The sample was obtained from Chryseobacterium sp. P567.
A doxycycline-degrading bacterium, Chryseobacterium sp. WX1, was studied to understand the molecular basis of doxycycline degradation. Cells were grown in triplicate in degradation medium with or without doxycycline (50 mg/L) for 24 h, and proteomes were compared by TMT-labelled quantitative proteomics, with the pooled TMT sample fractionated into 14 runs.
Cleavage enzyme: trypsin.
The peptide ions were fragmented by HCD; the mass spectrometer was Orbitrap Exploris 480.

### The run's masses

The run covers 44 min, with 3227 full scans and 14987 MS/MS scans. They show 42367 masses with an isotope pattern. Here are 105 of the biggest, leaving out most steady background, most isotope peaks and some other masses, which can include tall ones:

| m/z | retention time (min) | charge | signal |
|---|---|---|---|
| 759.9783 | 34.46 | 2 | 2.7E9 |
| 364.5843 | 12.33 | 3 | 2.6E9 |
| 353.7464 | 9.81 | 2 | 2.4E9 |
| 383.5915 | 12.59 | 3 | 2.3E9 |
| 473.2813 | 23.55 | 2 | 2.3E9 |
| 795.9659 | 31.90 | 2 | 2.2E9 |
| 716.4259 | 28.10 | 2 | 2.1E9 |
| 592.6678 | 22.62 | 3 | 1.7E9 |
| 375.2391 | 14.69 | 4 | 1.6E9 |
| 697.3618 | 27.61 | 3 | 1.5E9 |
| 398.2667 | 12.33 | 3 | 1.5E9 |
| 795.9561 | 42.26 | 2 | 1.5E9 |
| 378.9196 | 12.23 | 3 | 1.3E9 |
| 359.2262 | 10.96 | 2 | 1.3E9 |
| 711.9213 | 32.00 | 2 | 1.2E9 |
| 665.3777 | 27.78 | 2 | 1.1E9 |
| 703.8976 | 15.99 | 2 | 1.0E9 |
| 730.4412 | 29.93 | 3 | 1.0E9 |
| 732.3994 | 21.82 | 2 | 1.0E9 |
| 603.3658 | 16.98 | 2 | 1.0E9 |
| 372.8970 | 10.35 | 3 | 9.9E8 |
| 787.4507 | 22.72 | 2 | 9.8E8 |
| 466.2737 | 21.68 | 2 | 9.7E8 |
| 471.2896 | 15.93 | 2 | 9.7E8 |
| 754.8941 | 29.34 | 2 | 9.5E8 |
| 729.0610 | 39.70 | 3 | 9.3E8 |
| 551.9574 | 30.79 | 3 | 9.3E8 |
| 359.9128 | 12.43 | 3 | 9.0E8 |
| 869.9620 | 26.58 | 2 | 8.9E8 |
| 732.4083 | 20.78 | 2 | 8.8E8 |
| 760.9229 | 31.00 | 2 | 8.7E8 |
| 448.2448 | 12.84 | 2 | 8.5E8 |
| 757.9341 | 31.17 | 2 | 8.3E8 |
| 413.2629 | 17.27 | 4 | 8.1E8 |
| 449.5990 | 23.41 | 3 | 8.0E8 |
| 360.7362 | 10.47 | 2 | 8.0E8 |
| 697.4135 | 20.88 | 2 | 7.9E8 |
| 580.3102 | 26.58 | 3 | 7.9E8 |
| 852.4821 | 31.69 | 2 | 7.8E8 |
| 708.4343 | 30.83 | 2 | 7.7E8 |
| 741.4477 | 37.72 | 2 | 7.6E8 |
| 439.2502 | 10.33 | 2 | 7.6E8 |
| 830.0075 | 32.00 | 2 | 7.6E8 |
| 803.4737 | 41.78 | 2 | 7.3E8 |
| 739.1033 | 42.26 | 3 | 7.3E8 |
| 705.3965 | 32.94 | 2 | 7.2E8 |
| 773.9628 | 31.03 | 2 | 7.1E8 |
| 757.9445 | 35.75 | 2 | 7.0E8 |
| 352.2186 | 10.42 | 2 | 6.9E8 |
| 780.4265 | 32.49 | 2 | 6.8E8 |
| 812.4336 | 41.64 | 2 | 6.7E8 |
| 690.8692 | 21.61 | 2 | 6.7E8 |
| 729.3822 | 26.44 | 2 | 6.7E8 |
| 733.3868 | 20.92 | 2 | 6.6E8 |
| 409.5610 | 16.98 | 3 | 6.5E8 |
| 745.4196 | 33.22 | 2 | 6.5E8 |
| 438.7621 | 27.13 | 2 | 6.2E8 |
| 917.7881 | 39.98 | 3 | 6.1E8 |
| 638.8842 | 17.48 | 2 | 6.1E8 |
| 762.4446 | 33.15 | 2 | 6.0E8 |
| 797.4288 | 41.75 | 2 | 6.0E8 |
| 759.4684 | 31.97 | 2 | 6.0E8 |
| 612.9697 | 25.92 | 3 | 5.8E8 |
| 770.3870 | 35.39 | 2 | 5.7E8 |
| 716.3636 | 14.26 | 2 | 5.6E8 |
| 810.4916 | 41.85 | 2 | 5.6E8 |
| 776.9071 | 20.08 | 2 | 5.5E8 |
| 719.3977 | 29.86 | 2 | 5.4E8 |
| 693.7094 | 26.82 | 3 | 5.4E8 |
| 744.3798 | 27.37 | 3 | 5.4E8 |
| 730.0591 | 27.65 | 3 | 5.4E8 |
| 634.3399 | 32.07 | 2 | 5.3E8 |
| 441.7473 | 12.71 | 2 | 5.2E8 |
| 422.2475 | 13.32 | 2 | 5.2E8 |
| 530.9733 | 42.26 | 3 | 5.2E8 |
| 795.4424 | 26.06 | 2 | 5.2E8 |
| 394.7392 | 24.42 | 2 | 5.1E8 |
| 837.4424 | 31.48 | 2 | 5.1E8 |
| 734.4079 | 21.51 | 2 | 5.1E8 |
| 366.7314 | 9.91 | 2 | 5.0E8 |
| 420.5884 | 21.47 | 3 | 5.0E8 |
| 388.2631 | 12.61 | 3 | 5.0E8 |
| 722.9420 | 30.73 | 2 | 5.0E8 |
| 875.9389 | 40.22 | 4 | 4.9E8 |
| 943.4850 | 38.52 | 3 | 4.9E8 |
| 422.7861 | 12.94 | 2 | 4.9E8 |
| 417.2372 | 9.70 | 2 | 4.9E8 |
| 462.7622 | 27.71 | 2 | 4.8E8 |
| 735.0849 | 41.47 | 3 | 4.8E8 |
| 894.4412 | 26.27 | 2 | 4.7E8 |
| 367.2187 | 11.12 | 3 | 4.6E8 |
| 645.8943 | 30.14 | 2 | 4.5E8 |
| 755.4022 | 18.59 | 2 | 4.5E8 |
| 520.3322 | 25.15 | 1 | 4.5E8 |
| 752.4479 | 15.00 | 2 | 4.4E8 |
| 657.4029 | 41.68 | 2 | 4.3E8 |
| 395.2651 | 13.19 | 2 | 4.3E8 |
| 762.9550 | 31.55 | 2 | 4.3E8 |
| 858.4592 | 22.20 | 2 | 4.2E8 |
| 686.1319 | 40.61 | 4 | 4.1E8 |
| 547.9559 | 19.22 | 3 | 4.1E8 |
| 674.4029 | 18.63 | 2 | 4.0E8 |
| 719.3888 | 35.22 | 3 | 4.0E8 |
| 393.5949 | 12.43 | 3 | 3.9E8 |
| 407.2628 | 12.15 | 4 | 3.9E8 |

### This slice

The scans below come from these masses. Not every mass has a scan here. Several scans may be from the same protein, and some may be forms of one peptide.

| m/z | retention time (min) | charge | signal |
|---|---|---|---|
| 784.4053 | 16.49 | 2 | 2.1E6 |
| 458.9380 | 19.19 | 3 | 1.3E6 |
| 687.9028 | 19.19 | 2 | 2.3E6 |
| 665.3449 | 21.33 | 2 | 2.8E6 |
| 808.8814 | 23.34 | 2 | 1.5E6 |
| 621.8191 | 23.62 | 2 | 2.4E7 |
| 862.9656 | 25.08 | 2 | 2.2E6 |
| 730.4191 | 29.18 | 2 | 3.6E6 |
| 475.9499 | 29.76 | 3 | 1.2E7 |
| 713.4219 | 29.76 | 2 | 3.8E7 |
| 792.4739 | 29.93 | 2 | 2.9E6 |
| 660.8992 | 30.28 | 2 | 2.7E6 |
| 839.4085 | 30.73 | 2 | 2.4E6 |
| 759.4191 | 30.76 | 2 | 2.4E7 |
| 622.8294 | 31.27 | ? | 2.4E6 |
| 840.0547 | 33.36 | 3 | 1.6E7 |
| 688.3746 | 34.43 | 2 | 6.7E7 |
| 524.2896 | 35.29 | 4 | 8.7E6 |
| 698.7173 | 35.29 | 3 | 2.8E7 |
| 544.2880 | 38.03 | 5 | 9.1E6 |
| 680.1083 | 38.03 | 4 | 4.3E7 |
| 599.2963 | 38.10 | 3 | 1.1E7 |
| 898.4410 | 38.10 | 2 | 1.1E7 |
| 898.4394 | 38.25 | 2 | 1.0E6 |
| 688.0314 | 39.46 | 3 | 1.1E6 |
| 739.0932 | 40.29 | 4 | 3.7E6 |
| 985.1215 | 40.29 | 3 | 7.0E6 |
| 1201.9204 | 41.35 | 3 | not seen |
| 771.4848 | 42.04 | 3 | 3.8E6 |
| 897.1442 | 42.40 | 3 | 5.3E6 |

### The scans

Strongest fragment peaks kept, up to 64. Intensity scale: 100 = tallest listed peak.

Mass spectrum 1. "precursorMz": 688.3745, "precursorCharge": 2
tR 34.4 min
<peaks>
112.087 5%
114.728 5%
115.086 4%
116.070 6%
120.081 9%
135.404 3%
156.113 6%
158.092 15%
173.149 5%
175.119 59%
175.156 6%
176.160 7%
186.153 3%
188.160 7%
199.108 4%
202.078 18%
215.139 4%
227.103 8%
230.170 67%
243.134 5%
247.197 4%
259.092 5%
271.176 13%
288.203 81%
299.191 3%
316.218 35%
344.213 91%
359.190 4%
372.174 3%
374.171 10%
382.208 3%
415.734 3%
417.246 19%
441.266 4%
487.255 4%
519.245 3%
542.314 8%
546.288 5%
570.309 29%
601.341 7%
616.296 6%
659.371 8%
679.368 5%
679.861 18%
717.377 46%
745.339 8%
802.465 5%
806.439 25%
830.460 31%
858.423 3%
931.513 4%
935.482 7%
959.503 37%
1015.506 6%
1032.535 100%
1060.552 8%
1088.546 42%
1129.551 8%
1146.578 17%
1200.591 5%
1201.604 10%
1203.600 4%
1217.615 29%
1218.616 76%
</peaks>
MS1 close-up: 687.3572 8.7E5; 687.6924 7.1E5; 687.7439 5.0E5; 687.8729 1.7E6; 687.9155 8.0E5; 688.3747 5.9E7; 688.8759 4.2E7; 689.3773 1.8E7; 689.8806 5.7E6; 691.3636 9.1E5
Explained peaks:
* 175.119 = y1+ +R
* 288.203 = y2+ +L
* 417.246 = y3+ +E
* 546.288 = y4+ +E
* 659.371 = y5+ +L
* 806.439 = y6+ +F
* 935.482 = y7+ +E
* 1032.535 = y8+ +P
* 344.213 = b1+ +(+229.16)-N
* 441.266 = b2+ +P
* 570.309 = b3+ +E
* 717.377 = b4+ +F
* 830.460 = b5+ +L
* 959.503 = b6+ +E
* 1088.546 = b7+ +E
* 158.092 = y1-NH3+
* 271.176 = y2-NH3+
* 1015.506 = y8-NH3+
* 316.218 = a1+
* 542.314 = a3+
* 802.465 = a5+
* 931.513 = a6+
* 1060.552 = a7+
* 679.368 = prec-H2O++
* 679.861 = prec-NH3++
* 199.108 = int PE-CO
* 215.139 = int LE-CO
* 227.103 = int PE
* 243.134 = int LE
* 259.092 = int EE
* 372.174 = int LEE
* 374.171 = int PEF
* 487.255 = int PEFL
* 519.245 = int EFLE
* 616.296 = int PEFLE
* 745.339 = int PEFLEE
* 112.087 = imm R-NH3
* 120.081 = imm F
* 230.170 = tag ion
Peptide matches:
- (+229.16)-NPEFLEELR (confident)
Protein: Methionyl-tRNA formyltransferase (fmt, A0A411DK59, Chryseobacterium indologenes)

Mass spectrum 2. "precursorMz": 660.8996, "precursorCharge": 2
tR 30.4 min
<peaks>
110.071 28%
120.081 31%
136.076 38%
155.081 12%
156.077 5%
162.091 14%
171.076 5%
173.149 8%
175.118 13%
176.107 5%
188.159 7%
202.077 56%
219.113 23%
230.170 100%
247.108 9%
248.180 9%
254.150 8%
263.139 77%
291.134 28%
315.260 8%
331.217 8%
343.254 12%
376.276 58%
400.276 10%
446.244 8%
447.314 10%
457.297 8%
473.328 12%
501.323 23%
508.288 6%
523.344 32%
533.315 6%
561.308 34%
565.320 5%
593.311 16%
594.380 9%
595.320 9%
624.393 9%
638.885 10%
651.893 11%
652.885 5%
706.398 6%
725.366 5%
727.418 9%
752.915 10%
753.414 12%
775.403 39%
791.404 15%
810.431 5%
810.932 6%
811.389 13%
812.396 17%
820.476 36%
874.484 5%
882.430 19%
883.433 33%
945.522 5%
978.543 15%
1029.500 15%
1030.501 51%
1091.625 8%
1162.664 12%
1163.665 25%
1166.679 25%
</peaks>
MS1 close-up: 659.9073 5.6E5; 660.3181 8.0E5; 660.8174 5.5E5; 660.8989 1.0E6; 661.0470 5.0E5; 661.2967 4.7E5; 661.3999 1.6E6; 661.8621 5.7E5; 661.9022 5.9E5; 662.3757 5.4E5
Explained peaks:
* 376.276 = y1+ +K(+229.16)
* 447.314 = y2+ +A
* 594.380 = y3+ +F
* 820.476 = y5+ +PE
* 978.543 = y7+ +GT
* 343.254 = b1+ +(+229.16)-L
* 400.276 = b2+ +G
* 501.323 = b3+ +T
* 727.418 = b5+ +PE
* 874.484 = b6+ +F
* 945.522 = b7+ +A
* 706.398 = y4-NH3+
* 315.260 = a1+
* 473.328 = a3+
* 651.893 = prec-H2O++
* 120.081 = imm F
* 230.170 = tag ion
Peptide matches:
- (+229.16)-LGTPEFAK(+229.16) (confident)
Protein: Methionyl-tRNA formyltransferase (fmt, A0A411DK59, Chryseobacterium indologenes)

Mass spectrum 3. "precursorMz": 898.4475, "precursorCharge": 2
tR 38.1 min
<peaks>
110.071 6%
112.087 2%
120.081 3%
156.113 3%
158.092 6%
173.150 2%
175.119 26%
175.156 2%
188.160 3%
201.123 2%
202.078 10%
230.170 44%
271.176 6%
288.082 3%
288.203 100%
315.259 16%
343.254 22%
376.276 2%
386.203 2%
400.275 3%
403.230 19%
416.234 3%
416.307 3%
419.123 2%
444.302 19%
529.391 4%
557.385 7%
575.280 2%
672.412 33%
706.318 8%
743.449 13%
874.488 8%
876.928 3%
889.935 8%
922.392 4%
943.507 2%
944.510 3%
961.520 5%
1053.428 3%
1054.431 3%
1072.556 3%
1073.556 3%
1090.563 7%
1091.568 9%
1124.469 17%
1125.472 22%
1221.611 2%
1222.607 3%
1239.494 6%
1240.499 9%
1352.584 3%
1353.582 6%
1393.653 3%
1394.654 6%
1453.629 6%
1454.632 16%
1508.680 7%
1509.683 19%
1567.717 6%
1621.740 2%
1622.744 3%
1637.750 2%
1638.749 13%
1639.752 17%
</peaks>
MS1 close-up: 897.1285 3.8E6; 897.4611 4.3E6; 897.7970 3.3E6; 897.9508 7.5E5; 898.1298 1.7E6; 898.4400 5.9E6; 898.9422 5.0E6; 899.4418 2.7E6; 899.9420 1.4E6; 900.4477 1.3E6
Explained peaks:
* 175.119 = y1+ +R
* 288.203 = y2+ +L
* 403.230 = y3+ +D
* 575.280 = y5+ +GD
* 706.318 = y6+ +M
* 922.392 = y8+ +SE
* 1053.428 = y9+ +M
* 1124.469 = y10+ +A
* 1239.494 = y11+ +D
* 1352.584 = y12+ +I
* 1453.629 = y13+ +T
* 343.254 = b1+ +(+229.16)-L
* 444.302 = b2+ +T
* 557.385 = b3+ +I
* 672.412 = b4+ +D
* 743.449 = b5+ +A
* 874.488 = b6+ +M
* 961.520 = b7+ +S
* 1090.563 = b8+ +E
* 1221.611 = b9+ +M
* 1393.653 = b11+ +GD
* 1508.680 = b12+ +D
* 158.092 = y1-NH3+
* 271.176 = y2-NH3+
* 386.203 = y3-NH3+
* 943.507 = b7-H2O+
* 1072.556 = b8-H2O+
* 315.259 = a1+
* 416.307 = a2+
* 529.391 = a3+
* 889.935 = prec-NH3++
* 288.082 = int GDD
* 419.123 = int MGDD
* 112.087 = imm R-NH3
* 230.170 = tag ion
* 944.510 = b7-H2O+ 13C
* 1054.431 = y9+ 13C
* 1073.556 = b8-H2O+ 13C
* 1091.568 = b8+ 13C
* 1125.472 = y10+ 13C
* 1222.607 = b9+ 13C
Peptide matches:
- (+229.16)-LTIDAMSEMGDDLR (probable)
Protein: Thioredoxin peroxidase (EU348_21310, A0A411DT93, Chryseobacterium indologenes)

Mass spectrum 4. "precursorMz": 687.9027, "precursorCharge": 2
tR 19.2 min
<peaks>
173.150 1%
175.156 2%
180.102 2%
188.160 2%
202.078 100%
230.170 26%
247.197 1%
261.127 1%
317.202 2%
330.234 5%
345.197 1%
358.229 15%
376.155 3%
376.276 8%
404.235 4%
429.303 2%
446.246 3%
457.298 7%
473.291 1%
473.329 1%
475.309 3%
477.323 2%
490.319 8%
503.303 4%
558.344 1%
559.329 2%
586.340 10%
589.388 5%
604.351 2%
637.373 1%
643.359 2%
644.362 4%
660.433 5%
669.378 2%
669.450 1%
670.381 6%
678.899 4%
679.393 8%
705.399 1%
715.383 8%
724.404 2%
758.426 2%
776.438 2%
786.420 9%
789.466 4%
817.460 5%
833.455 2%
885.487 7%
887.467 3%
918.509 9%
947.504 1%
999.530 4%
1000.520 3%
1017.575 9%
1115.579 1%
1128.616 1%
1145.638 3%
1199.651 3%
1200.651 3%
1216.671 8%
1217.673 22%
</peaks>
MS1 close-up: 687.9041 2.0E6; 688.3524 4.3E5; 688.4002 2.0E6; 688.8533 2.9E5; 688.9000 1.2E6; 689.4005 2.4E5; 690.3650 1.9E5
Explained peaks:
* 376.276 = y1+ +K(+229.16)
* 490.319 = y2+ +N
* 589.388 = y3+ +V
* 789.466 = y5+ +EA
* 918.509 = y6+ +E
* 1017.575 = y7+ +V
* 358.229 = b1+ +(+229.16)-Q
* 457.298 = b2+ +V
* 586.340 = b3+ +E
* 715.383 = b4+ +E
* 786.420 = b5+ +A
* 885.487 = b6+ +V
* 999.530 = b7+ +N
* 473.291 = y2-NH3+
* 330.234 = a1+
* 429.303 = a2+
* 558.344 = a3+
* 758.426 = a5+
* 678.899 = prec-H2O++
* 679.393 = prec-NH3++
* 230.170 = tag ion
Peptide matches:
- (+229.16)-QVEEAVNK(+229.16) (confident)
Protein: Small ribosomal subunit protein bS6 (rpsF, A0A1Z3W1I8, Chryseobacterium indologenes)

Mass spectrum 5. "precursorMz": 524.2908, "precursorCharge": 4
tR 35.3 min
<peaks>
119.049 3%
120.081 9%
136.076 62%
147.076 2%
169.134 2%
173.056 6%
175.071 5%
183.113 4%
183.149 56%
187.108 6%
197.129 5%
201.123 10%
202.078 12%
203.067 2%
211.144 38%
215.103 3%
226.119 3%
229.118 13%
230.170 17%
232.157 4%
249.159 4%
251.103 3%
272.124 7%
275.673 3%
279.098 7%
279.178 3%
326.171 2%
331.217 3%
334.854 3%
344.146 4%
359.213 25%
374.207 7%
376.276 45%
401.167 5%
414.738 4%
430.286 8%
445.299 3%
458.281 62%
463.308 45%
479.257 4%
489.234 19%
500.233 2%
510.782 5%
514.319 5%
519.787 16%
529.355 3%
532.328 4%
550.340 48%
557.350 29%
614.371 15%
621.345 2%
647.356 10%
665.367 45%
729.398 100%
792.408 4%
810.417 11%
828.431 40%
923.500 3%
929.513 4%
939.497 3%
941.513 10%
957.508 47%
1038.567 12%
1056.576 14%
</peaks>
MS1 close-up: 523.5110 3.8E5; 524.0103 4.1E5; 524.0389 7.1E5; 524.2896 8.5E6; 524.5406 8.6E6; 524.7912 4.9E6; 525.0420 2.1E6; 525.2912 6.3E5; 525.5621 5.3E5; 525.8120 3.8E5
Explained peaks:
* 376.276 = y1+ +K(+229.16)
* 463.308 = y2+ +S
* 232.157 = y2++
* 550.340 = y3+ +S
* 275.673 = y3++
* 665.367 = y4+ +D
* 828.431 = y5+ +Y
* 941.513 = y6+ +L
* 1038.567 = y7+ +P
* 519.787 = y7++
* 359.213 = b1+ +(+229.16)-E
* 458.281 = b2+ +V
* 557.350 = b3+ +V
* 614.371 = b4+ +G
* 729.398 = b5+ +D
* 957.508 = b7+ +VE
* 1056.576 = b8+ +V
* 445.299 = y2-H2O+
* 532.328 = y3-H2O+
* 647.356 = y4-H2O+
* 810.417 = y5-H2O+
* 923.500 = y6-H2O+
* 510.782 = y7-H2O++
* 939.497 = b7-H2O+
* 331.217 = a1+
* 430.286 = a2+
* 529.355 = a3+
* 929.513 = a7+
* 147.076 = int SS-CO
* 169.134 = int VP-CO
* 173.056 = int GD
* 175.071 = int SS
* 183.149 = int PL-CO
* 187.108 = int DV-CO
* 197.129 = int VP
* 201.123 = int VE-CO
* 203.067 = int DS
* 211.144 = int PL
* 215.103 = int DV
* 229.118 = int VE
* 251.103 = int YD-CO
* 272.124 = int VGD
* 279.098 = int YD
* 326.171 = int EVP
* 344.146 = int DVE
* 374.207 = int PLY
* 401.167 = int GDVE
* 489.234 = int PLYD
* 136.076 = imm Y
* 230.170 = tag ion
Peptide matches:
- (+229.16)-EVVGDVEVPLYDSSK(+229.16) (confident)
Protein: Cupin-like domain-containing protein (EU348_19335, A0A411DS56, Chryseobacterium indologenes)

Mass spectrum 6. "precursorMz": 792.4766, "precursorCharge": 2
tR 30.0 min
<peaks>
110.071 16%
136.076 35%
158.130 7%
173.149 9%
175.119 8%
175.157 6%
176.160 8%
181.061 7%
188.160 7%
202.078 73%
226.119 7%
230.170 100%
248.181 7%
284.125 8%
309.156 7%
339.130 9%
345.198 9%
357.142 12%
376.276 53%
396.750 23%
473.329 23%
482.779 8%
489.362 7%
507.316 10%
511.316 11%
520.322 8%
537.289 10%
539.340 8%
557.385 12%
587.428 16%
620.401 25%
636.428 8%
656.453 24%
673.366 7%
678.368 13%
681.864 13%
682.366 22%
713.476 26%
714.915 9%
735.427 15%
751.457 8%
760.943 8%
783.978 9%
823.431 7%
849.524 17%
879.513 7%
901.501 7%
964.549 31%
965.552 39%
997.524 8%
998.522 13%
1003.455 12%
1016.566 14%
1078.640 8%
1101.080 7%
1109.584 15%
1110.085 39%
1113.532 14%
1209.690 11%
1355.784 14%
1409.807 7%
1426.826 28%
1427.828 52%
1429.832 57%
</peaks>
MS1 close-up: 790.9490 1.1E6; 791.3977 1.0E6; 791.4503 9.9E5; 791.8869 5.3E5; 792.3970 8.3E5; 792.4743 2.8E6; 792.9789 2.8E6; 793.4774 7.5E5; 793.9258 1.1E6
Explained peaks:
* 376.276 = y1+ +K(+229.16)
* 507.316 = y2+ +M
* 620.401 = y3+ +I
* 735.427 = y4+ +D
* 997.524 = y6+ +FD
* 587.428 = b1+ +(+229.16)-K(+229.16)
* 849.524 = b3+ +FD
* 964.549 = b4+ +D
* 482.779 = b4++
* 230.170 = tag ion
Peptide matches:
- (+229.16)-K(+229.16)FDDIMK(+229.16) (likely)
Protein: Cupin-like domain-containing protein (EU348_19335, A0A411DS56, Chryseobacterium indologenes), if the peptide is right

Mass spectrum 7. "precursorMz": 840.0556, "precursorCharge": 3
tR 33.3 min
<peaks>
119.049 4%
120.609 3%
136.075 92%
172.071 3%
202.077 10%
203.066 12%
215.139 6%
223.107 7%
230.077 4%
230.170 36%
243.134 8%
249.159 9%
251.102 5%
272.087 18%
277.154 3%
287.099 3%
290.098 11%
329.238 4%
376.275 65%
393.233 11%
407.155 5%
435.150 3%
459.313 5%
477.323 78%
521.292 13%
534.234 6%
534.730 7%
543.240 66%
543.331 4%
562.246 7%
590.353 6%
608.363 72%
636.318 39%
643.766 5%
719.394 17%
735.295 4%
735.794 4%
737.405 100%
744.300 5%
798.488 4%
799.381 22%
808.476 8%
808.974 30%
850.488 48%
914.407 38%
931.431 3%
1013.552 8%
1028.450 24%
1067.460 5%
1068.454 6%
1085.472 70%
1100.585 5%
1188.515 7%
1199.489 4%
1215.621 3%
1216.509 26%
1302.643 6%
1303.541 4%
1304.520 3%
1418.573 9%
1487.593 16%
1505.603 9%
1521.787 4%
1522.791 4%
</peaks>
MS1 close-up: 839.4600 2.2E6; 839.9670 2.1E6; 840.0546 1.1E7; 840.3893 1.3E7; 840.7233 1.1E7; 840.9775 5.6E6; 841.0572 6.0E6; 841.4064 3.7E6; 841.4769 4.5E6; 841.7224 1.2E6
Explained peaks:
* 376.275 = y1+ +K(+229.16)
* 477.323 = y2+ +T
* 608.363 = y3+ +M
* 737.405 = y4+ +E
* 850.488 = y5+ +I
* 1013.552 = y6+ +Y
* 1100.585 = y7+ +S
* 1215.621 = y8+ +D
* 1302.643 = y9+ +S
* 393.233 = b1+ +(+229.16)-Y
* 521.292 = b2+ +Q
* 636.318 = b3+ +D
* 799.381 = b4+ +Y
* 914.407 = b5+ +D
* 1028.450 = b6+ +N
* 1085.472 = b7+ +G
* 1216.509 = b8+ +M
* 1303.541 = b9+ +S
* 1418.573 = b10+ +D
* 1505.603 = b11+ +S
* 459.313 = y2-H2O+
* 590.353 = y3-H2O+
* 719.394 = y4-H2O+
* 1067.460 = b7-H2O+
* 1068.454 = b7-NH3+
* 1199.489 = b8-NH3+
* 1487.593 = b11-H2O+
* 1188.515 = a8+
* 172.071 = int NG
* 203.066 = int SD
* 215.139 = int IE-CO
* 223.107 = int SY-CO
* 230.077 = int DN
* 243.134 = int IE
* 249.159 = int YI-CO
* 251.102 = int SY
* 272.087 = int SDS-H2O
* 277.154 = int YI
* 287.099 = int DNG
* 290.098 = int SDS
* 407.155 = int QDY
* 136.075 = imm Y
* 230.170 = tag ion
Peptide matches:
- (+229.16)-YQDYDNGMSDSYIEMTK(+229.16) (confident)
Protein: Tetratricopeptide repeat protein (AOB46_08665, A0A0N0IWW7, Chryseobacterium indologenes)

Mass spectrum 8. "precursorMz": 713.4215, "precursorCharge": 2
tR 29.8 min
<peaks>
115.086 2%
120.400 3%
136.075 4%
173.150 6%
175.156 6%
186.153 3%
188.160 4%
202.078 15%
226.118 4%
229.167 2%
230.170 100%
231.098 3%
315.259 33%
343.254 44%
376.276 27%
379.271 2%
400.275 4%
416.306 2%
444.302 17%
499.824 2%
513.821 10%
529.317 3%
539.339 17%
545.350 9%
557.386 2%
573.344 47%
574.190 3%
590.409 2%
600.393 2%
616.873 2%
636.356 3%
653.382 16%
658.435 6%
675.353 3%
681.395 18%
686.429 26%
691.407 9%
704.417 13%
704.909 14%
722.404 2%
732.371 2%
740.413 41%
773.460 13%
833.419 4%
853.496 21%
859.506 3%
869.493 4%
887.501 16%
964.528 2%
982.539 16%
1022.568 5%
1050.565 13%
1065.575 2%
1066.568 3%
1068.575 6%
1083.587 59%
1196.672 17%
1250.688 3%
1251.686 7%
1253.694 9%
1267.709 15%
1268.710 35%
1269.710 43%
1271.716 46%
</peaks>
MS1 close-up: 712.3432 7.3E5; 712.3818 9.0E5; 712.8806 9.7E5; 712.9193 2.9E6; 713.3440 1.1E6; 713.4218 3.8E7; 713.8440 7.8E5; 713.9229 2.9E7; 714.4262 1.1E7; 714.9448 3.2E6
Explained peaks:
* 376.276 = y1+ +K(+229.16)
* 539.339 = y2+ +Y
* 653.382 = y3+ +N
* 740.413 = y4+ +S
* 853.496 = y5+ +I
* 982.539 = y6+ +E
* 1083.587 = y7+ +T
* 343.254 = b1+ +(+229.16)-I
* 444.302 = b2+ +T
* 573.344 = b3+ +E
* 686.429 = b4+ +I
* 773.460 = b5+ +S
* 887.501 = b6+ +N
* 1050.565 = b7+ +Y
* 636.356 = y3-NH3+
* 722.404 = y4-H2O+
* 964.528 = y6-H2O+
* 1065.575 = y7-H2O+
* 1066.568 = y7-NH3+
* 869.493 = b6-H2O+
* 315.259 = a1+
* 416.306 = a2+
* 545.350 = a3+
* 658.435 = a4+
* 859.506 = a6+
* 1022.568 = a7+
* 704.417 = prec-H2O++
* 704.909 = prec-NH3++
* 231.098 = int TE
* 136.075 = imm Y
* 230.170 = tag ion
Peptide matches:
- (+229.16)-ITEISNYK(+229.16) (confident)
Protein: Toxin-antitoxin system YwqK family antitoxin (EU348_18820, A0A411DRZ7, Chryseobacterium indologenes)

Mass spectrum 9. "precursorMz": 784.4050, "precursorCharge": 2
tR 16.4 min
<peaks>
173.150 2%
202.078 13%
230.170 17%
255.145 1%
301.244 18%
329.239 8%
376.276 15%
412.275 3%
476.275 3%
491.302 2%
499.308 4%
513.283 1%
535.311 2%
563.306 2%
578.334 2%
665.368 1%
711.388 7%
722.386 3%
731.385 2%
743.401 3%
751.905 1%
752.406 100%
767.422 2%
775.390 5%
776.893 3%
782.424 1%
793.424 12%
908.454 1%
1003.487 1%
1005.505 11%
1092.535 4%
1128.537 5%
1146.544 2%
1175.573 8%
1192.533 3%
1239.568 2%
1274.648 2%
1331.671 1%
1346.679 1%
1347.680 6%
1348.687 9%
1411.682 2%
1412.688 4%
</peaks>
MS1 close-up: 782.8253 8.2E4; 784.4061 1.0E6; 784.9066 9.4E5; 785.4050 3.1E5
Explained peaks:
* 376.276 = y1+ +K(+229.16)
* 491.302 = y2+ +D
* 578.334 = y3+ +S
* 665.368 = y4+ +S
* 722.386 = y5+ +G
* 793.424 = y6+ +A
* 908.454 = y7+ +D
* 1005.505 = y8+ +P
* 1092.535 = y9+ +S
* 1239.568 = y10+ +M(+15.99)
* 329.239 = b1+ +(+229.16)-V
* 476.275 = b2+ +M(+15.99)
* 563.306 = b3+ +S
* 775.390 = b5+ +PD
* 1192.533 = b10+
* 1175.573 = y10-CH4SO+
* 412.275 = b2-CH4SO+
* 499.308 = b3-CH4SO+
* 711.388 = b5-CH4SO+
* 782.424 = b6-CH4SO+
* 1128.537 = b10-CH4SO+
* 301.244 = a1+
* 535.311 = a3+
* 752.406 = prec-CH4SO++
* 230.170 = tag ion
Peptide matches:
- (+229.16)-VM(+15.99)SPDAGSSDK(+229.16) (confident)
Protein: Vgr family protein (AOB46_19720, A0A0N0ZSF4, Chryseobacterium indologenes)

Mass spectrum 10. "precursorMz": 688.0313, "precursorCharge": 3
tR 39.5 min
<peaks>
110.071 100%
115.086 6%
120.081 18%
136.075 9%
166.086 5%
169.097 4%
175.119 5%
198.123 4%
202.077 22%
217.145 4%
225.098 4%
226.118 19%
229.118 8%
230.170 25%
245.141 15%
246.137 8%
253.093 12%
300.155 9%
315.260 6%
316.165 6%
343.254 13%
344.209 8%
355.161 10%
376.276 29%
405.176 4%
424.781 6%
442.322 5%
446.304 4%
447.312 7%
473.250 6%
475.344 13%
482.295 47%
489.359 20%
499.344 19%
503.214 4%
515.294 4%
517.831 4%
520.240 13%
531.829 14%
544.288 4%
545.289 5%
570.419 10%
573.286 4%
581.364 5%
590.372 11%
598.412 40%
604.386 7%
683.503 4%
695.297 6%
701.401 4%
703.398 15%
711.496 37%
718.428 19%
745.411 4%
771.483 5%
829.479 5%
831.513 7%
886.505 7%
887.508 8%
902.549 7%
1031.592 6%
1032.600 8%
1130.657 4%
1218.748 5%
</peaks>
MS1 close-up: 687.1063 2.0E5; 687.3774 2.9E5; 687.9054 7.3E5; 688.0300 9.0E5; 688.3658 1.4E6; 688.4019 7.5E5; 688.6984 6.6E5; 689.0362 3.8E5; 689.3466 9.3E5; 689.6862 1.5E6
Explained peaks:
* 166.086 = y1+ +F
* 520.240 = y4+ +PQE
* 343.254 = b1+ +(+229.16)-I
* 442.322 = b2+ +V
* 499.344 = b3+ +G
* 598.412 = b4+ +V
* 711.496 = b5+ +L
* 424.781 = b6++ +H
* 482.295 = b7++ +D
* 531.829 = b8++ +V
* 581.364 = b9++ +V
* 703.398 = b11++ +ED
* 405.176 = y3-H2O+
* 503.214 = y4-NH3+
* 315.260 = a1+
* 570.419 = a4+
* 683.503 = a5+
* 198.123 = int PQ-CO
* 225.098 = int HD-CO
* 226.118 = int PQ
* 229.118 = int VE
* 253.093 = int HD
* 355.161 = int PQE
* 110.071 = imm H
* 120.081 = imm F
* 230.170 = tag ion
Peptide matches:
- (+229.16)-IVGVLHDVVEDHPQEF (confident)
Protein: Phosphohydrolase (EU348_21920, A0A411DUE4, Chryseobacterium indologenes)

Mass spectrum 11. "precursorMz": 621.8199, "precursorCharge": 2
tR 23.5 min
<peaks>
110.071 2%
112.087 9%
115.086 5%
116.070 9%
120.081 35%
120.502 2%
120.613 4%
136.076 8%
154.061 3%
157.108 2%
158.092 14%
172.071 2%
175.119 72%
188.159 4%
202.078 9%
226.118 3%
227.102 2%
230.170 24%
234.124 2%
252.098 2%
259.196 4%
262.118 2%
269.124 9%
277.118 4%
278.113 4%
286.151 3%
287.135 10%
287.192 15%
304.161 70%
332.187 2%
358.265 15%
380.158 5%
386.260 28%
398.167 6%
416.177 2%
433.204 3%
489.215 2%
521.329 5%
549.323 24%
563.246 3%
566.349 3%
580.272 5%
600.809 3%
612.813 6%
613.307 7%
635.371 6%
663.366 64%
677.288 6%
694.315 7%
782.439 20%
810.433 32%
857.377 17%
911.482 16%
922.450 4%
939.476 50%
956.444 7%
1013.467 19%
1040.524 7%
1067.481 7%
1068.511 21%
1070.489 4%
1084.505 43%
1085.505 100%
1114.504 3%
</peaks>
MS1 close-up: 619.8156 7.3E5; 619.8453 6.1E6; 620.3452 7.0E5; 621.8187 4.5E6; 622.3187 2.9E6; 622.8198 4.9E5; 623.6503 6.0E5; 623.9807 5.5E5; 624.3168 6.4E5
Explained peaks:
* 175.119 = y1+ +R
* 304.161 = y2+ +E
* 433.204 = y3+ +E
* 580.272 = y4+ +F
* 694.315 = y5+ +N
* 857.377 = y6+ +Y
* 956.444 = y7+ +V
* 287.192 = b1+ +(+229.16)-G
* 386.260 = b2+ +V
* 549.323 = b3+ +Y
* 663.366 = b4+ +N
* 810.433 = b5+ +F
* 939.476 = b6+ +E
* 1068.511 = b7+ +E
* 157.108 = y1-H2O+
* 158.092 = y1-NH3+
* 286.151 = y2-H2O+
* 287.135 = y2-NH3+
* 416.177 = y3-NH3+
* 563.246 = y4-NH3+
* 677.288 = y5-NH3+
* 922.450 = b6-NH3+
* 259.196 = a1+
* 358.265 = a2+
* 521.329 = a3+
* 635.371 = a4+
* 782.439 = a5+
* 911.482 = a6+
* 1040.524 = a7+
* 612.813 = prec-H2O++
* 613.307 = prec-NH3++
* 234.124 = int NF-CO
* 262.118 = int NF
* 277.118 = int FE
* 278.113 = int YN
* 112.087 = imm R-NH3
* 120.081 = imm F
* 136.076 = imm Y
* 230.170 = tag ion
Peptide matches:
- (+229.16)-GVYNFEER (confident)
Protein: Carboxypeptidase Q (EU348_21250, A0A411DT47, Chryseobacterium indologenes)

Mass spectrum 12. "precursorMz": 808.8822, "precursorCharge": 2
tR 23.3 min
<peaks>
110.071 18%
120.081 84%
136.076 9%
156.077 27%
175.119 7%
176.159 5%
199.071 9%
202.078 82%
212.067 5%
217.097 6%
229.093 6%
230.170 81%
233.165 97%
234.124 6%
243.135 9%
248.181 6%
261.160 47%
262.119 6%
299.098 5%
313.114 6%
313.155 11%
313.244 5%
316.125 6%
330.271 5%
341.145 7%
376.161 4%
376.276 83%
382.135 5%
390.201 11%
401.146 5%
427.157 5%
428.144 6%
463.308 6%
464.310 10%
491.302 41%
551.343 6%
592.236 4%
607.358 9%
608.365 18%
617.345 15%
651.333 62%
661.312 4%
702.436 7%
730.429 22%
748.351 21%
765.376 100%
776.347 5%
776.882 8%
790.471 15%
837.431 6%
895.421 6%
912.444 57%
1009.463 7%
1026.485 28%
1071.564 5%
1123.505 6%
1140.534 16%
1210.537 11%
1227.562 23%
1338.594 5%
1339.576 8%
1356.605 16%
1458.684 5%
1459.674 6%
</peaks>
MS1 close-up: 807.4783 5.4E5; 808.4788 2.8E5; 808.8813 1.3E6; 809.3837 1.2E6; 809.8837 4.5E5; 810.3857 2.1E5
Explained peaks:
* 376.276 = y1+ +K(+229.16)
* 491.302 = y2+ +D
* 651.333 = y3+ +C(+57.02)
* 765.376 = y4+ +N
* 912.444 = y5+ +F
* 1026.485 = y6+ +N
* 1140.534 = y7+ +N
* 1227.562 = y8+ +S
* 1356.605 = y9+ +E
* 261.160 = b2+ +FL
* 390.201 = b3+ +E
* 748.351 = y4-NH3+
* 895.421 = y5-NH3+
* 1009.463 = y6-NH3+
* 1123.505 = y7-NH3+
* 1210.537 = y8-NH3+
* 1338.594 = y9-H2O+
* 1339.576 = y9-NH3+
* 233.165 = a2+
* 229.093 = int NN
* 234.124 = int NF-CO
* 243.135 = int LE
* 262.119 = int NF
* 316.125 = int SNN
* 376.161 = int NNF
* 120.081 = imm F
* 230.170 = tag ion
Peptide matches:
- FLESNNFNC(+57.02)DK(+229.16) (confident)
Protein: Response regulator transcription factor (EU348_02255, A0A411DI53, Chryseobacterium indologenes)

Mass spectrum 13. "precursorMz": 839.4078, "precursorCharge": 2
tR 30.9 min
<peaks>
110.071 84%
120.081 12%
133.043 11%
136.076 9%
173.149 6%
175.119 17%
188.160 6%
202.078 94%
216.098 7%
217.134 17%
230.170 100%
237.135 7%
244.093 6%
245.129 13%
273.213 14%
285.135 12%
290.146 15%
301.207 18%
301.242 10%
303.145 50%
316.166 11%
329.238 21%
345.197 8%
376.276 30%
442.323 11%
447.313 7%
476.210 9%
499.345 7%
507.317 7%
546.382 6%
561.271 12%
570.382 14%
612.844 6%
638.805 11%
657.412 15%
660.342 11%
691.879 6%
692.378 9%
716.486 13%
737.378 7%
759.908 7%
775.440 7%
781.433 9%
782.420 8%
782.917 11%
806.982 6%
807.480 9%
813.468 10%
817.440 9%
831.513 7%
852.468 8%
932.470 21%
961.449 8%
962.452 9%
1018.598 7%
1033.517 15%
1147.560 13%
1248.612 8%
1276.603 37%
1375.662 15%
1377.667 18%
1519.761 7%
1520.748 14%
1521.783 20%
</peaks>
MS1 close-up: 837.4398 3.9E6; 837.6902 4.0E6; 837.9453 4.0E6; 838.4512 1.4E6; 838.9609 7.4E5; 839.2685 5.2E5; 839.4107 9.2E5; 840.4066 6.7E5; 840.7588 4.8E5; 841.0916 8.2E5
Explained peaks:
* 303.145 = y2+ +HF
* 329.238 = b1+ +(+229.16)-V
* 442.323 = b2+ +I
* 499.345 = b3+ +G
* 570.382 = b4+ +A
* 657.412 = b5+ +S
* 817.440 = b6+ +C(+57.02)
* 932.470 = b7+ +D
* 1033.517 = b8+ +T
* 1147.560 = b9+ +N
* 1276.603 = b10+ +E
* 1375.662 = b11+ +V
* 285.135 = y2-H2O+
* 301.242 = a1+
* 1248.612 = a10+
* 216.098 = int GAS
* 110.071 = imm H
* 120.081 = imm F
* 133.043 = imm C(cam)
* 230.170 = tag ion
Peptide matches:
- (+229.16)-VIGASC(+57.02)DTNEVHF (confident)
Protein: Thioredoxin peroxidase (EU348_21310, A0A411DT93, Chryseobacterium indologenes)

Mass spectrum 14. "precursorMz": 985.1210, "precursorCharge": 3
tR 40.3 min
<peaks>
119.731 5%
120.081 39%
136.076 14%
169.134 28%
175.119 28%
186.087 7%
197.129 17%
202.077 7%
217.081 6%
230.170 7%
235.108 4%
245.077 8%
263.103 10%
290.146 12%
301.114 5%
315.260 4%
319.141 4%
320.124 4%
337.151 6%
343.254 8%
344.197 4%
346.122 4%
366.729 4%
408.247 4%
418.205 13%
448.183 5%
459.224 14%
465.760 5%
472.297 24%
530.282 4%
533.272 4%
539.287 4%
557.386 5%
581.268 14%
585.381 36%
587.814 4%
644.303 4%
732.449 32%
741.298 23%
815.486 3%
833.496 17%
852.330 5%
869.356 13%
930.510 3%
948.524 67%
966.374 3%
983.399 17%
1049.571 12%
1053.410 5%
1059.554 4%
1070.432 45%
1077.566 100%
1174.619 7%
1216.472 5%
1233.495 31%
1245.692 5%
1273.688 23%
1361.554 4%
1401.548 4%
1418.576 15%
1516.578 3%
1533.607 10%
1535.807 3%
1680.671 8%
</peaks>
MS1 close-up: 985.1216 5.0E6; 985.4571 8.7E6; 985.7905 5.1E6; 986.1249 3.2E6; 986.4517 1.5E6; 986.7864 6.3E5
Explained peaks:
* 175.119 = y1+ +R
* 290.146 = y2+ +D
* 418.205 = y3+ +Q
* 581.268 = y4+ +Y
* 741.298 = y5+ +C(+57.02)
* 869.356 = y6+ +Q
* 983.399 = y7+ +N
* 1070.432 = y8+ +S
* 1233.495 = y9+ +Y
* 1361.554 = y10+ +Q
* 1418.576 = y11+ +G
* 1533.607 = y12+ +D
* 1680.671 = y13+ +F
* 343.254 = b1+ +(+229.16)-I
* 472.297 = b2+ +E
* 585.381 = b3+ +I
* 732.449 = b4+ +F
* 833.496 = b5+ +T
* 948.524 = b6+ +D
* 1077.566 = b7+ +E
* 1174.619 = b8+ +P
* 1273.688 = b9+ +V
* 852.330 = y6-NH3+
* 966.374 = y7-NH3+
* 1053.410 = y8-NH3+
* 1216.472 = y9-NH3+
* 1401.548 = y11-NH3+
* 1516.578 = y12-NH3+
* 815.486 = b5-H2O+
* 930.510 = b6-H2O+
* 1059.554 = b7-H2O+
* 315.260 = a1+
* 557.386 = a3+
* 1049.571 = a7+
* 1245.692 = a9+
* 169.134 = int PV-CO
* 186.087 = int GQ
* 197.129 = int PV
* 217.081 = int TD
* 235.108 = int FD-CO
* 245.077 = int DE
* 263.103 = int FD
* 301.114 = int DGQ
* 320.124 = int FDG
* 344.197 = int PVF
* 346.122 = int TDE
* 448.183 = int FDGQ
* 459.224 = int PVFD
* 644.303 = int PVFDGQ
* 120.081 = imm F
* 136.076 = imm Y
* 230.170 = tag ion
Peptide matches:
- (+229.16)-IEIFTDEPVFDGQYSNQC(+57.02)YQDR (confident)
Protein: Hydroxymethylglutaryl-CoA synthase family protein (EG352_09545, A0AAD1DVL1, Chryseobacterium indologenes)

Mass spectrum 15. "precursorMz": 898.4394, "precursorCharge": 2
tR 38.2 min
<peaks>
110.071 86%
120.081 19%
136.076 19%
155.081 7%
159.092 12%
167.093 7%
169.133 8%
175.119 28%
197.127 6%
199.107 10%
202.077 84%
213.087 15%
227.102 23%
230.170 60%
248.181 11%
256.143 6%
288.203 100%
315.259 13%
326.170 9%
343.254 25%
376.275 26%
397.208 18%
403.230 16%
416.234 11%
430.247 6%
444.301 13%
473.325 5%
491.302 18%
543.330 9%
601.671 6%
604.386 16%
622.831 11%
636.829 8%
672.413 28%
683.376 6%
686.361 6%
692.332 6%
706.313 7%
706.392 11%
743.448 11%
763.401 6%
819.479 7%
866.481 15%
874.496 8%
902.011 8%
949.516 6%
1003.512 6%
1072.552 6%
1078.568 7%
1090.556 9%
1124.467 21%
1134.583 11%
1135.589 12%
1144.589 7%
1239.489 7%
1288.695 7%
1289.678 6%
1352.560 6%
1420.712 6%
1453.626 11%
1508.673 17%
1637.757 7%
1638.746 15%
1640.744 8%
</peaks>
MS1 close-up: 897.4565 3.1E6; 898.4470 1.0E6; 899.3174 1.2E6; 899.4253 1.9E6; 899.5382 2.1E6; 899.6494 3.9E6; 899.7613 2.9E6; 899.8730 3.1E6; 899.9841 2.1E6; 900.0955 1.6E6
The same precursor as scan 3 and at about the same time. Recurring here: that scan's y1+, y2+, y3+, y6+, y10+, y11+, y12+ and y13+.
Explained peaks:
* 175.119 = y1+ +R
* 288.203 = y2+ +L
* 403.230 = y3+ +D
* 706.313 = y6+ +MGD
* 1124.467 = y10+
* 1239.489 = y11+ +D
* 1352.560 = y12+ +I
* 1453.626 = y13+ +T
* 343.254 = b1+ +(+229.16)-L
* 444.301 = b2+ +T
* 672.413 = b4+ +ID
* 743.448 = b5+ +A
* 874.496 = b6+ +M
* 1090.556 = b8+ +SE
* 1508.673 = b12+
* 1072.552 = b8-H2O+
* 315.259 = a1+
* 230.170 = tag ion
Peptide matches:
- (+229.16)-LTIDAMSEMGDDLR (confident)
Protein: Thioredoxin peroxidase (EU348_21310, A0A411DT93, Chryseobacterium indologenes)

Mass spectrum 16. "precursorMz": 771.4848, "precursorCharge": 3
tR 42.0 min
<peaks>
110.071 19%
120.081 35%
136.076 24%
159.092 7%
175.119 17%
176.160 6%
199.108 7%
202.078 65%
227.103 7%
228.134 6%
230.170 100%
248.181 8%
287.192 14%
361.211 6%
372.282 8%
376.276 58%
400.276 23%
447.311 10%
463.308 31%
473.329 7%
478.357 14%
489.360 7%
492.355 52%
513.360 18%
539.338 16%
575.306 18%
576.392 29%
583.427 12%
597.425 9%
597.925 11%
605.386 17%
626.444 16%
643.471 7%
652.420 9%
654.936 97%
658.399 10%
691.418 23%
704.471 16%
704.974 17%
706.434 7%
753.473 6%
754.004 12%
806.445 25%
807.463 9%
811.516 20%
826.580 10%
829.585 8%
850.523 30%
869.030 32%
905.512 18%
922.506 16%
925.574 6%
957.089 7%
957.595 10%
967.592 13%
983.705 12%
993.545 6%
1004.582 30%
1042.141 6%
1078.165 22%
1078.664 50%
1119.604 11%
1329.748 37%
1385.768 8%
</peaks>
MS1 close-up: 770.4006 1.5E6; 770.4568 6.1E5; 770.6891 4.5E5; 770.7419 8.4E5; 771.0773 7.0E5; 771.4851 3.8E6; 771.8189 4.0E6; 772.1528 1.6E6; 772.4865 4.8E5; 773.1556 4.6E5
Explained peaks:
* 376.276 = y1+ +K(+229.16)
* 463.308 = y2+ +S
* 576.392 = y3+ +I
* 691.418 = y4+ +D
* 806.445 = y5+ +D
* 905.512 = y6+ +V
* 1004.582 = y7+ +V
* 1119.604 = y8+ +D
* 1329.748 = y10+ +PI
* 957.089 = y13++ +ILK(+229.16)
* 287.192 = b1+ +(+229.16)-G
* 400.276 = b2+ +I
* 513.360 = b3+ +I
* 626.444 = b4+ +L
* 983.705 = b5+ +K(+229.16)
* 492.355 = b5++
* 597.425 = b7++ +PI
* 654.936 = b8++ +D
* 704.471 = b9++ +V
* 754.004 = b10++ +V
* 811.516 = b11++ +D
* 869.030 = b12++ +D
* 925.574 = b13++ +I
* 372.282 = a2+
* 230.170 = tag ion
* 597.925 = b7++ 13C
* 704.974 = b9++ 13C
* 957.595 = y13++ 13C
Peptide matches:
- (+229.16)-GIILK(+229.16)PIDVVDDISK(+229.16) (confident)
Protein: a variant or close relative of Cupin-like domain-containing protein (EU348_19335, A0A411DS56, Chryseobacterium indologenes)

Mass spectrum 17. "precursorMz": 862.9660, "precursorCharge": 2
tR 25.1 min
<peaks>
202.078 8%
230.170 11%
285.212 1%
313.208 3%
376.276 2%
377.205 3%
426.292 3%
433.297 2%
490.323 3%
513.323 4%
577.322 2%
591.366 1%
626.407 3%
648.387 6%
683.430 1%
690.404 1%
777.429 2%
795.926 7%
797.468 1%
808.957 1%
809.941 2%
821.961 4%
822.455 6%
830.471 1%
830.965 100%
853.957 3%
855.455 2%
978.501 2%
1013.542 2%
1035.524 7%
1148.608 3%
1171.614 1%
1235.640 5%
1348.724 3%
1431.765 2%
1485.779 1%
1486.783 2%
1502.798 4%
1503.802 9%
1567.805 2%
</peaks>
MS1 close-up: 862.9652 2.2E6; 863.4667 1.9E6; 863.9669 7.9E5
Explained peaks:
* 376.276 = y1+ +K(+229.16)
* 433.297 = y2+ +G
* 490.323 = y3+ +G
* 591.366 = y4+ +T
* 648.387 = y5+ +G
* 777.429 = y6+ +E
* 978.501 = y8+ +NS
* 1035.524 = y9+ +G
* 1148.608 = y10+ +L
* 1235.640 = y11+ +S
* 1348.724 = y12+ +L
* 377.205 = b1+ +(+229.16)-M(+15.99)
* 577.322 = b3+ +LS
* 690.404 = b4+ +L
* 426.292 = b2-CH4SO+
* 513.323 = b3-CH4SO+
* 626.407 = b4-CH4SO+
* 683.430 = b5-CH4SO+
* 797.468 = b6-CH4SO+
* 1013.542 = b8-CH4SO+
* 1171.614 = b10-CH4SO+
* 830.965 = prec-CH4SO++
* 853.957 = prec-H2O++
* 230.170 = tag ion
Peptide matches:
- (+229.16)-M(+15.99)LSLGNSEGTGGK(+229.16) (confident)
Protein: Carboxypeptidase Q (EU348_21250, A0A411DT47, Chryseobacterium indologenes)

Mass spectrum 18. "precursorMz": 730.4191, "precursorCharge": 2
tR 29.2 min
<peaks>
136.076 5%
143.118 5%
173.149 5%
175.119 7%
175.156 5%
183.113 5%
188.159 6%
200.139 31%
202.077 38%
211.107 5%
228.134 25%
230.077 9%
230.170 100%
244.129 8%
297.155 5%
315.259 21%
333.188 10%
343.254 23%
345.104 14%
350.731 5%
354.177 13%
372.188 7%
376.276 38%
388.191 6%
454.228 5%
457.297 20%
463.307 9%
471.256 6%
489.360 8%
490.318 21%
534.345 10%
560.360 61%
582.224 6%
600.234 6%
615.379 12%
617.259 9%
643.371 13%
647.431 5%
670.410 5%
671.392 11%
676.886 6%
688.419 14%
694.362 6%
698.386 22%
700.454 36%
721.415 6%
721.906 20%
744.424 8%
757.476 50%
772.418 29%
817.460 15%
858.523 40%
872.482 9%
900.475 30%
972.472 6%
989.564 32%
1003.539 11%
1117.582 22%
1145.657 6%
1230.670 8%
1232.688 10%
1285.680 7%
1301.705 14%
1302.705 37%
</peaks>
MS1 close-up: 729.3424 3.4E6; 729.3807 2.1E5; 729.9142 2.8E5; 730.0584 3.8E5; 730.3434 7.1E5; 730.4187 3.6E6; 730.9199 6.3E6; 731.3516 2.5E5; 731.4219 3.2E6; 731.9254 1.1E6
Explained peaks:
* 376.276 = y1+ +K(+229.16)
* 463.307 = y2+ +S
* 560.360 = y3+ +P
* 688.419 = y4+ +Q
* 817.460 = y5+ +E
* 1003.539 = y6+ +W
* 1117.582 = y7+ +N
* 343.254 = b1+ +(+229.16)-I
* 457.297 = b2+ +N
* 643.371 = b3+ +W
* 772.418 = b4+ +E
* 900.475 = b5+ +Q
* 670.410 = y4-H2O+
* 671.392 = y4-NH3+
* 315.259 = a1+
* 615.379 = a3+
* 744.424 = a4+
* 872.482 = a5+
* 721.415 = prec-H2O++
* 721.906 = prec-NH3++
* 230.170 = tag ion
Peptide matches:
- (+229.16)-INWEQPSK(+229.16) (confident)
Protein: Methionyl-tRNA formyltransferase (fmt, A0A411DK59, Chryseobacterium indologenes)

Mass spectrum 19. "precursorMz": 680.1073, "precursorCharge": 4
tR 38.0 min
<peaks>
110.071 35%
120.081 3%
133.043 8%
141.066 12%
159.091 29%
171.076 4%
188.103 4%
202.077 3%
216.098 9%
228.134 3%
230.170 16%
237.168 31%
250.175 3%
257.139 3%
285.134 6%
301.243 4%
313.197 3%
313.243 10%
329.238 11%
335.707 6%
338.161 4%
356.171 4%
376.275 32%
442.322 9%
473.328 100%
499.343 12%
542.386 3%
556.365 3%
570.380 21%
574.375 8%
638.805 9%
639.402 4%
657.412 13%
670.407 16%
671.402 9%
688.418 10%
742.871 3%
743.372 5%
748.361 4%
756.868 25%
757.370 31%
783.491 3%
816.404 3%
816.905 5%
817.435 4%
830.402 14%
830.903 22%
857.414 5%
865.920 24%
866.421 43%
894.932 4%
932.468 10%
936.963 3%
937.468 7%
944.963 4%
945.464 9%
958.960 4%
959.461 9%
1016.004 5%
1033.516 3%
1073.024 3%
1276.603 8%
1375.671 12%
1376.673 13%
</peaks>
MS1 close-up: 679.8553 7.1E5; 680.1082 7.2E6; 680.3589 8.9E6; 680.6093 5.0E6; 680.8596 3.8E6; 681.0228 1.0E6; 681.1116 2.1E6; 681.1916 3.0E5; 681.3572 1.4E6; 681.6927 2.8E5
Against scan 13, the neutral mass is about 1039.60 Da heavier. Recurring here: that scan's b3+, b4+, b5+, b6+, b7+, b8+, b10+ and b11+.
Explained peaks:
* 376.275 = y1+ +K(+229.16)
* 473.328 = y2+ +P
* 237.168 = y2++
* 574.375 = y3+ +T
* 688.418 = y4+ +N
* 329.238 = b1+ +(+229.16)-V
* 442.322 = b2+ +I
* 499.343 = b3+ +G
* 570.380 = b4+ +A
* 657.412 = b5+ +S
* 817.435 = b6+ +C(+57.02)
* 932.468 = b7+ +D
* 1033.516 = b8+ +T
* 1276.603 = b10+ +NE
* 1375.671 = b11+ +V
* 756.868 = b12++ +H
* 830.402 = b13++ +F
* 865.920 = b14++ +A
* 958.960 = b15++ +W
* 556.365 = y3-H2O+
* 670.407 = y4-H2O+
* 335.707 = y4-H2O++
* 783.491 = y5-H2O+
* 639.402 = b5-H2O+
* 748.361 = b12-NH3++
* 857.414 = b14-NH3++
* 301.243 = a1+
* 542.386 = a4+
* 188.103 = int TN-CO
* 216.098 = int TN
* 228.134 = int LN
* 257.139 = int HF-CO
* 285.134 = int HF
* 356.171 = int HFA
* 110.071 = imm H
* 120.081 = imm F
* 133.043 = imm C(cam)
* 159.091 = imm W
* 230.170 = tag ion
* 757.370 = b12++ 13C
* 830.903 = b13++ 13C
* 866.421 = b14++ 13C
* 1376.673 = b11+ 13C
Peptide matches:
- (+229.16)-VIGASC(+57.02)DTNEVHFAWLNTPK(+229.16) (confident)
Protein: Thioredoxin peroxidase (EU348_21310, A0A411DT93, Chryseobacterium indologenes)

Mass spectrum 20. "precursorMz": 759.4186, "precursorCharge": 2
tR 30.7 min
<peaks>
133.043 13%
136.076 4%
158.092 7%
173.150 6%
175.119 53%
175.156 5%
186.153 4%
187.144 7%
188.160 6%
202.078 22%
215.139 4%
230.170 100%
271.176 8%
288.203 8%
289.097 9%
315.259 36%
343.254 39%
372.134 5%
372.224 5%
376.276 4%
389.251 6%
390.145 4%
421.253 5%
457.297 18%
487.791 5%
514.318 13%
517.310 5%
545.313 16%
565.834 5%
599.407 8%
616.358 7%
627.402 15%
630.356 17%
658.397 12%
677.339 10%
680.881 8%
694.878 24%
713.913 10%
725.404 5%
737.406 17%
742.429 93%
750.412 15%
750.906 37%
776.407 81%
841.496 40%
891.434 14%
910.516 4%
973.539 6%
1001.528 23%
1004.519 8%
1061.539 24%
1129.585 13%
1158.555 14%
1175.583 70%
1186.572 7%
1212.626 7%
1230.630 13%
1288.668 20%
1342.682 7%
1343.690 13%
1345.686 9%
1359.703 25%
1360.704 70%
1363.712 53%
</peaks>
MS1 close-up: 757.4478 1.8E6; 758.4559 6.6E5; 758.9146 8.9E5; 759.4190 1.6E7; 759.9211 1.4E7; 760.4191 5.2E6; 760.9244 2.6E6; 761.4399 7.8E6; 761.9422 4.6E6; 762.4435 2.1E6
Explained peaks:
* 175.119 = y1+ +R
* 288.203 = y2+ +I
* 389.251 = y3+ +T
* 517.310 = y4+ +Q
* 677.339 = y5+ +C(+57.02)
* 776.407 = y6+ +V
* 891.434 = y7+ +D
* 1004.519 = y8+ +L
* 1061.539 = y9+ +G
* 1175.583 = y10+ +N
* 343.254 = b1+ +(+229.16)-I
* 457.297 = b2+ +N
* 514.318 = b3+ +G
* 627.402 = b4+ +L
* 742.429 = b5+ +D
* 841.496 = b6+ +V
* 1001.528 = b7+ +C(+57.02)
* 1129.585 = b8+ +Q
* 1230.630 = b9+ +T
* 158.092 = y1-NH3+
* 271.176 = y2-NH3+
* 372.224 = y3-NH3+
* 1158.555 = y10-NH3+
* 725.404 = b5-NH3+
* 1212.626 = b9-H2O+
* 315.259 = a1+
* 599.407 = a4+
* 973.539 = a7+
* 750.412 = prec-H2O++
* 750.906 = prec-NH3++
* 187.144 = int TI-CO
* 215.139 = int TI
* 289.097 = int C(+57.02)Q
* 372.134 = int C(+57.02)QT-H2O
* 390.145 = int C(+57.02)QT
* 133.043 = imm C(cam)
* 230.170 = tag ion
Peptide matches:
- (+229.16)-INGLDVC(+57.02)QTIR (confident)
Protein: Response regulator transcription factor (EU348_02255, A0A411DI53, Chryseobacterium indologenes)

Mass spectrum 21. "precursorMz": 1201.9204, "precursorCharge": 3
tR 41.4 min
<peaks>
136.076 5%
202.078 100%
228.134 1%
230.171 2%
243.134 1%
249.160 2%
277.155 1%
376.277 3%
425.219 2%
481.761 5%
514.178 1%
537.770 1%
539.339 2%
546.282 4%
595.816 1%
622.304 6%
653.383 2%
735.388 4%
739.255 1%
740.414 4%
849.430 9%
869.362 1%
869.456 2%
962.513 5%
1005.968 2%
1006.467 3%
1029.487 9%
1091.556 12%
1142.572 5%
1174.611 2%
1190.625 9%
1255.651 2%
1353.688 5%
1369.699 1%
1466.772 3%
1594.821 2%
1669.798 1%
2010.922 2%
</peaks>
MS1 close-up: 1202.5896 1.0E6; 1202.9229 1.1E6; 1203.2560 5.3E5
Explained peaks:
* 376.277 = y1+ +K(+229.16)
* 539.339 = y2+ +Y
* 653.383 = y3+ +N
* 740.414 = y4+ +S
* 869.456 = y5+ +E
* 1029.487 = y6+ +C(+57.02)
* 1142.572 = y7+ +I
* 1255.651 = y8+ +L
* 1369.699 = y9+ +N
* 1669.798 = y12+ +GDQ
* 622.304 = b3+ +(+229.16)-NYD
* 735.388 = b4+ +I
* 849.430 = b5+ +N
* 962.513 = b6+ +L
* 1091.556 = b7+ +E
* 1190.625 = b8+ +V
* 1353.688 = b9+ +Y
* 1466.772 = b10+ +I
* 1594.821 = b11+ +Q
* 228.134 = int IN
* 243.134 = int LE
* 249.160 = int YI-CO
* 277.155 = int YI
* 136.076 = imm Y
* 230.171 = tag ion
Peptide matches:
- (+229.16)-NYDINLEVYIQPENGDQNLIC(+57.02)ESNYK(+229.16) (probable)
Protein: fumarylacetoacetase (fahA, A0A5R9PT98, Chryseobacterium indologenes)

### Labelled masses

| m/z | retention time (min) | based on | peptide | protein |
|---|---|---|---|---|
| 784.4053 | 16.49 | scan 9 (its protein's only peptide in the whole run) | (+229.16)-VM(+15.99)SPDAGSSDK(+229.16) | Vgr family protein (A0A0N0ZSF4) (rests on one peptide) |
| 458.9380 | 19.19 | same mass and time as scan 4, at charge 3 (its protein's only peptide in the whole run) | (+229.16)-QVEEAVNK(+229.16) | rpsF (rests on one peptide) |
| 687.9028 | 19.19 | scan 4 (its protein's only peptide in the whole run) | (+229.16)-QVEEAVNK(+229.16) | rpsF (rests on one peptide) |
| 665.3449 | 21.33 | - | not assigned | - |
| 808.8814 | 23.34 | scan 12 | FLESNNFNC(+57.02)DK(+229.16) | Response regulator transcription factor (A0A411DI53) |
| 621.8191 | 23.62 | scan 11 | (+229.16)-GVYNFEER | Carboxypeptidase Q (A0A411DT47) |
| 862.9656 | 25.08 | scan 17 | (+229.16)-M(+15.99)LSLGNSEGTGGK(+229.16) | Carboxypeptidase Q (A0A411DT47) |
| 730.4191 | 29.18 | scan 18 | (+229.16)-INWEQPSK(+229.16) | fmt |
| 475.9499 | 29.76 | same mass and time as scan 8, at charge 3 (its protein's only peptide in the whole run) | (+229.16)-ITEISNYK(+229.16) | Toxin-antitoxin system YwqK family antitoxin (A0A411DRZ7) (rests on one peptide) |
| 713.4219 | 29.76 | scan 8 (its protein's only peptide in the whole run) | (+229.16)-ITEISNYK(+229.16) | Toxin-antitoxin system YwqK family antitoxin (A0A411DRZ7) (rests on one peptide) |
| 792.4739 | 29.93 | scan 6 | (+229.16)-K(+229.16)FDDIMK(+229.16) (uncertain) | Cupin-like domain-containing protein (A0A411DS56), if the peptide is right |
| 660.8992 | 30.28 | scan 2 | (+229.16)-LGTPEFAK(+229.16) | fmt |
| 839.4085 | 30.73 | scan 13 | (+229.16)-VIGASC(+57.02)DTNEVHF | Thioredoxin peroxidase (A0A411DT93) |
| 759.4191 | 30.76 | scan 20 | (+229.16)-INGLDVC(+57.02)QTIR | Response regulator transcription factor (A0A411DI53) |
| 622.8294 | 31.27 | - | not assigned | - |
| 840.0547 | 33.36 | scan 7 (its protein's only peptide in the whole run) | (+229.16)-YQDYDNGMSDSYIEMTK(+229.16) | Tetratricopeptide repeat protein (A0A0N0IWW7) (rests on one peptide) |
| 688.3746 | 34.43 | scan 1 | (+229.16)-NPEFLEELR | fmt |
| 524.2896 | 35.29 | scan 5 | (+229.16)-EVVGDVEVPLYDSSK(+229.16) | Cupin-like domain-containing protein (A0A411DS56) |
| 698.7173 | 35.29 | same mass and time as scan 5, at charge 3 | (+229.16)-EVVGDVEVPLYDSSK(+229.16) | Cupin-like domain-containing protein (A0A411DS56) |
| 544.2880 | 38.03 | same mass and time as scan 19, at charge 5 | (+229.16)-VIGASC(+57.02)DTNEVHFAWLNTPK(+229.16) | Thioredoxin peroxidase (A0A411DT93) |
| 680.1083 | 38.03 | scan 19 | (+229.16)-VIGASC(+57.02)DTNEVHFAWLNTPK(+229.16) | Thioredoxin peroxidase (A0A411DT93) |
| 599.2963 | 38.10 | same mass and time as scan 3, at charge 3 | (+229.16)-LTIDAMSEMGDDLR | Thioredoxin peroxidase (A0A411DT93) |
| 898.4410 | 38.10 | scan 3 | (+229.16)-LTIDAMSEMGDDLR | Thioredoxin peroxidase (A0A411DT93) |
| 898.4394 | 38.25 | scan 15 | (+229.16)-LTIDAMSEMGDDLR | Thioredoxin peroxidase (A0A411DT93) |
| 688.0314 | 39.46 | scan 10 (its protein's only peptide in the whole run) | (+229.16)-IVGVLHDVVEDHPQEF | Phosphohydrolase (A0A411DUE4) (rests on one peptide) |
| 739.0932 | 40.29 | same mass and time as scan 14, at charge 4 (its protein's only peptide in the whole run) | (+229.16)-IEIFTDEPVFDGQYSNQC(+57.02)YQDR | Hydroxymethylglutaryl-CoA synthase family protein (A0AAD1DVL1) (rests on one peptide) |
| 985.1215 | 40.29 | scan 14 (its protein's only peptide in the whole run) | (+229.16)-IEIFTDEPVFDGQYSNQC(+57.02)YQDR | Hydroxymethylglutaryl-CoA synthase family protein (A0AAD1DVL1) (rests on one peptide) |
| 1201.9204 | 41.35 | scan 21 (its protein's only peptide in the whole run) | (+229.16)-NYDINLEVYIQPENGDQNLIC(+57.02)ESNYK(+229.16) | fahA (rests on one peptide) |
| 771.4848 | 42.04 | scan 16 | (+229.16)-GIILK(+229.16)PIDVVDDISK(+229.16) | a variant or close relative of Cupin-like domain-containing protein (A0A411DS56) |
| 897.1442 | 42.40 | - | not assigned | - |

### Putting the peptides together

- Scans 1, 2 and 18: 3 peptides of Methionyl-tRNA formyltransferase (fmt, A0A411DK59, Chryseobacterium indologenes). These scans cover residues 9-16, 70-78 and 214-221 of its 315 residues.
- Scans 3, 13, 15 and 19: 3 peptides of Thioredoxin peroxidase (EU348_21310, A0A411DT93, Chryseobacterium indologenes). These scans cover residues 11-24 and 72-91 of its 210 residues.
- Scans 5 and 16: 2 peptides of Cupin-like domain-containing protein (EU348_19335, A0A411DS56, Chryseobacterium indologenes) or of its close relatives. Scan 6 may belong here too.
- Scans 11 and 17: 2 peptides of Carboxypeptidase Q (EU348_21250, A0A411DT47, Chryseobacterium indologenes). These scans cover residues 111-123 and 382-389 of its 452 residues.
- Scans 12 and 20: 2 peptides of Response regulator transcription factor (EU348_02255, A0A411DI53, Chryseobacterium indologenes). These scans cover residues 19-29 and 57-67 of its 226 residues.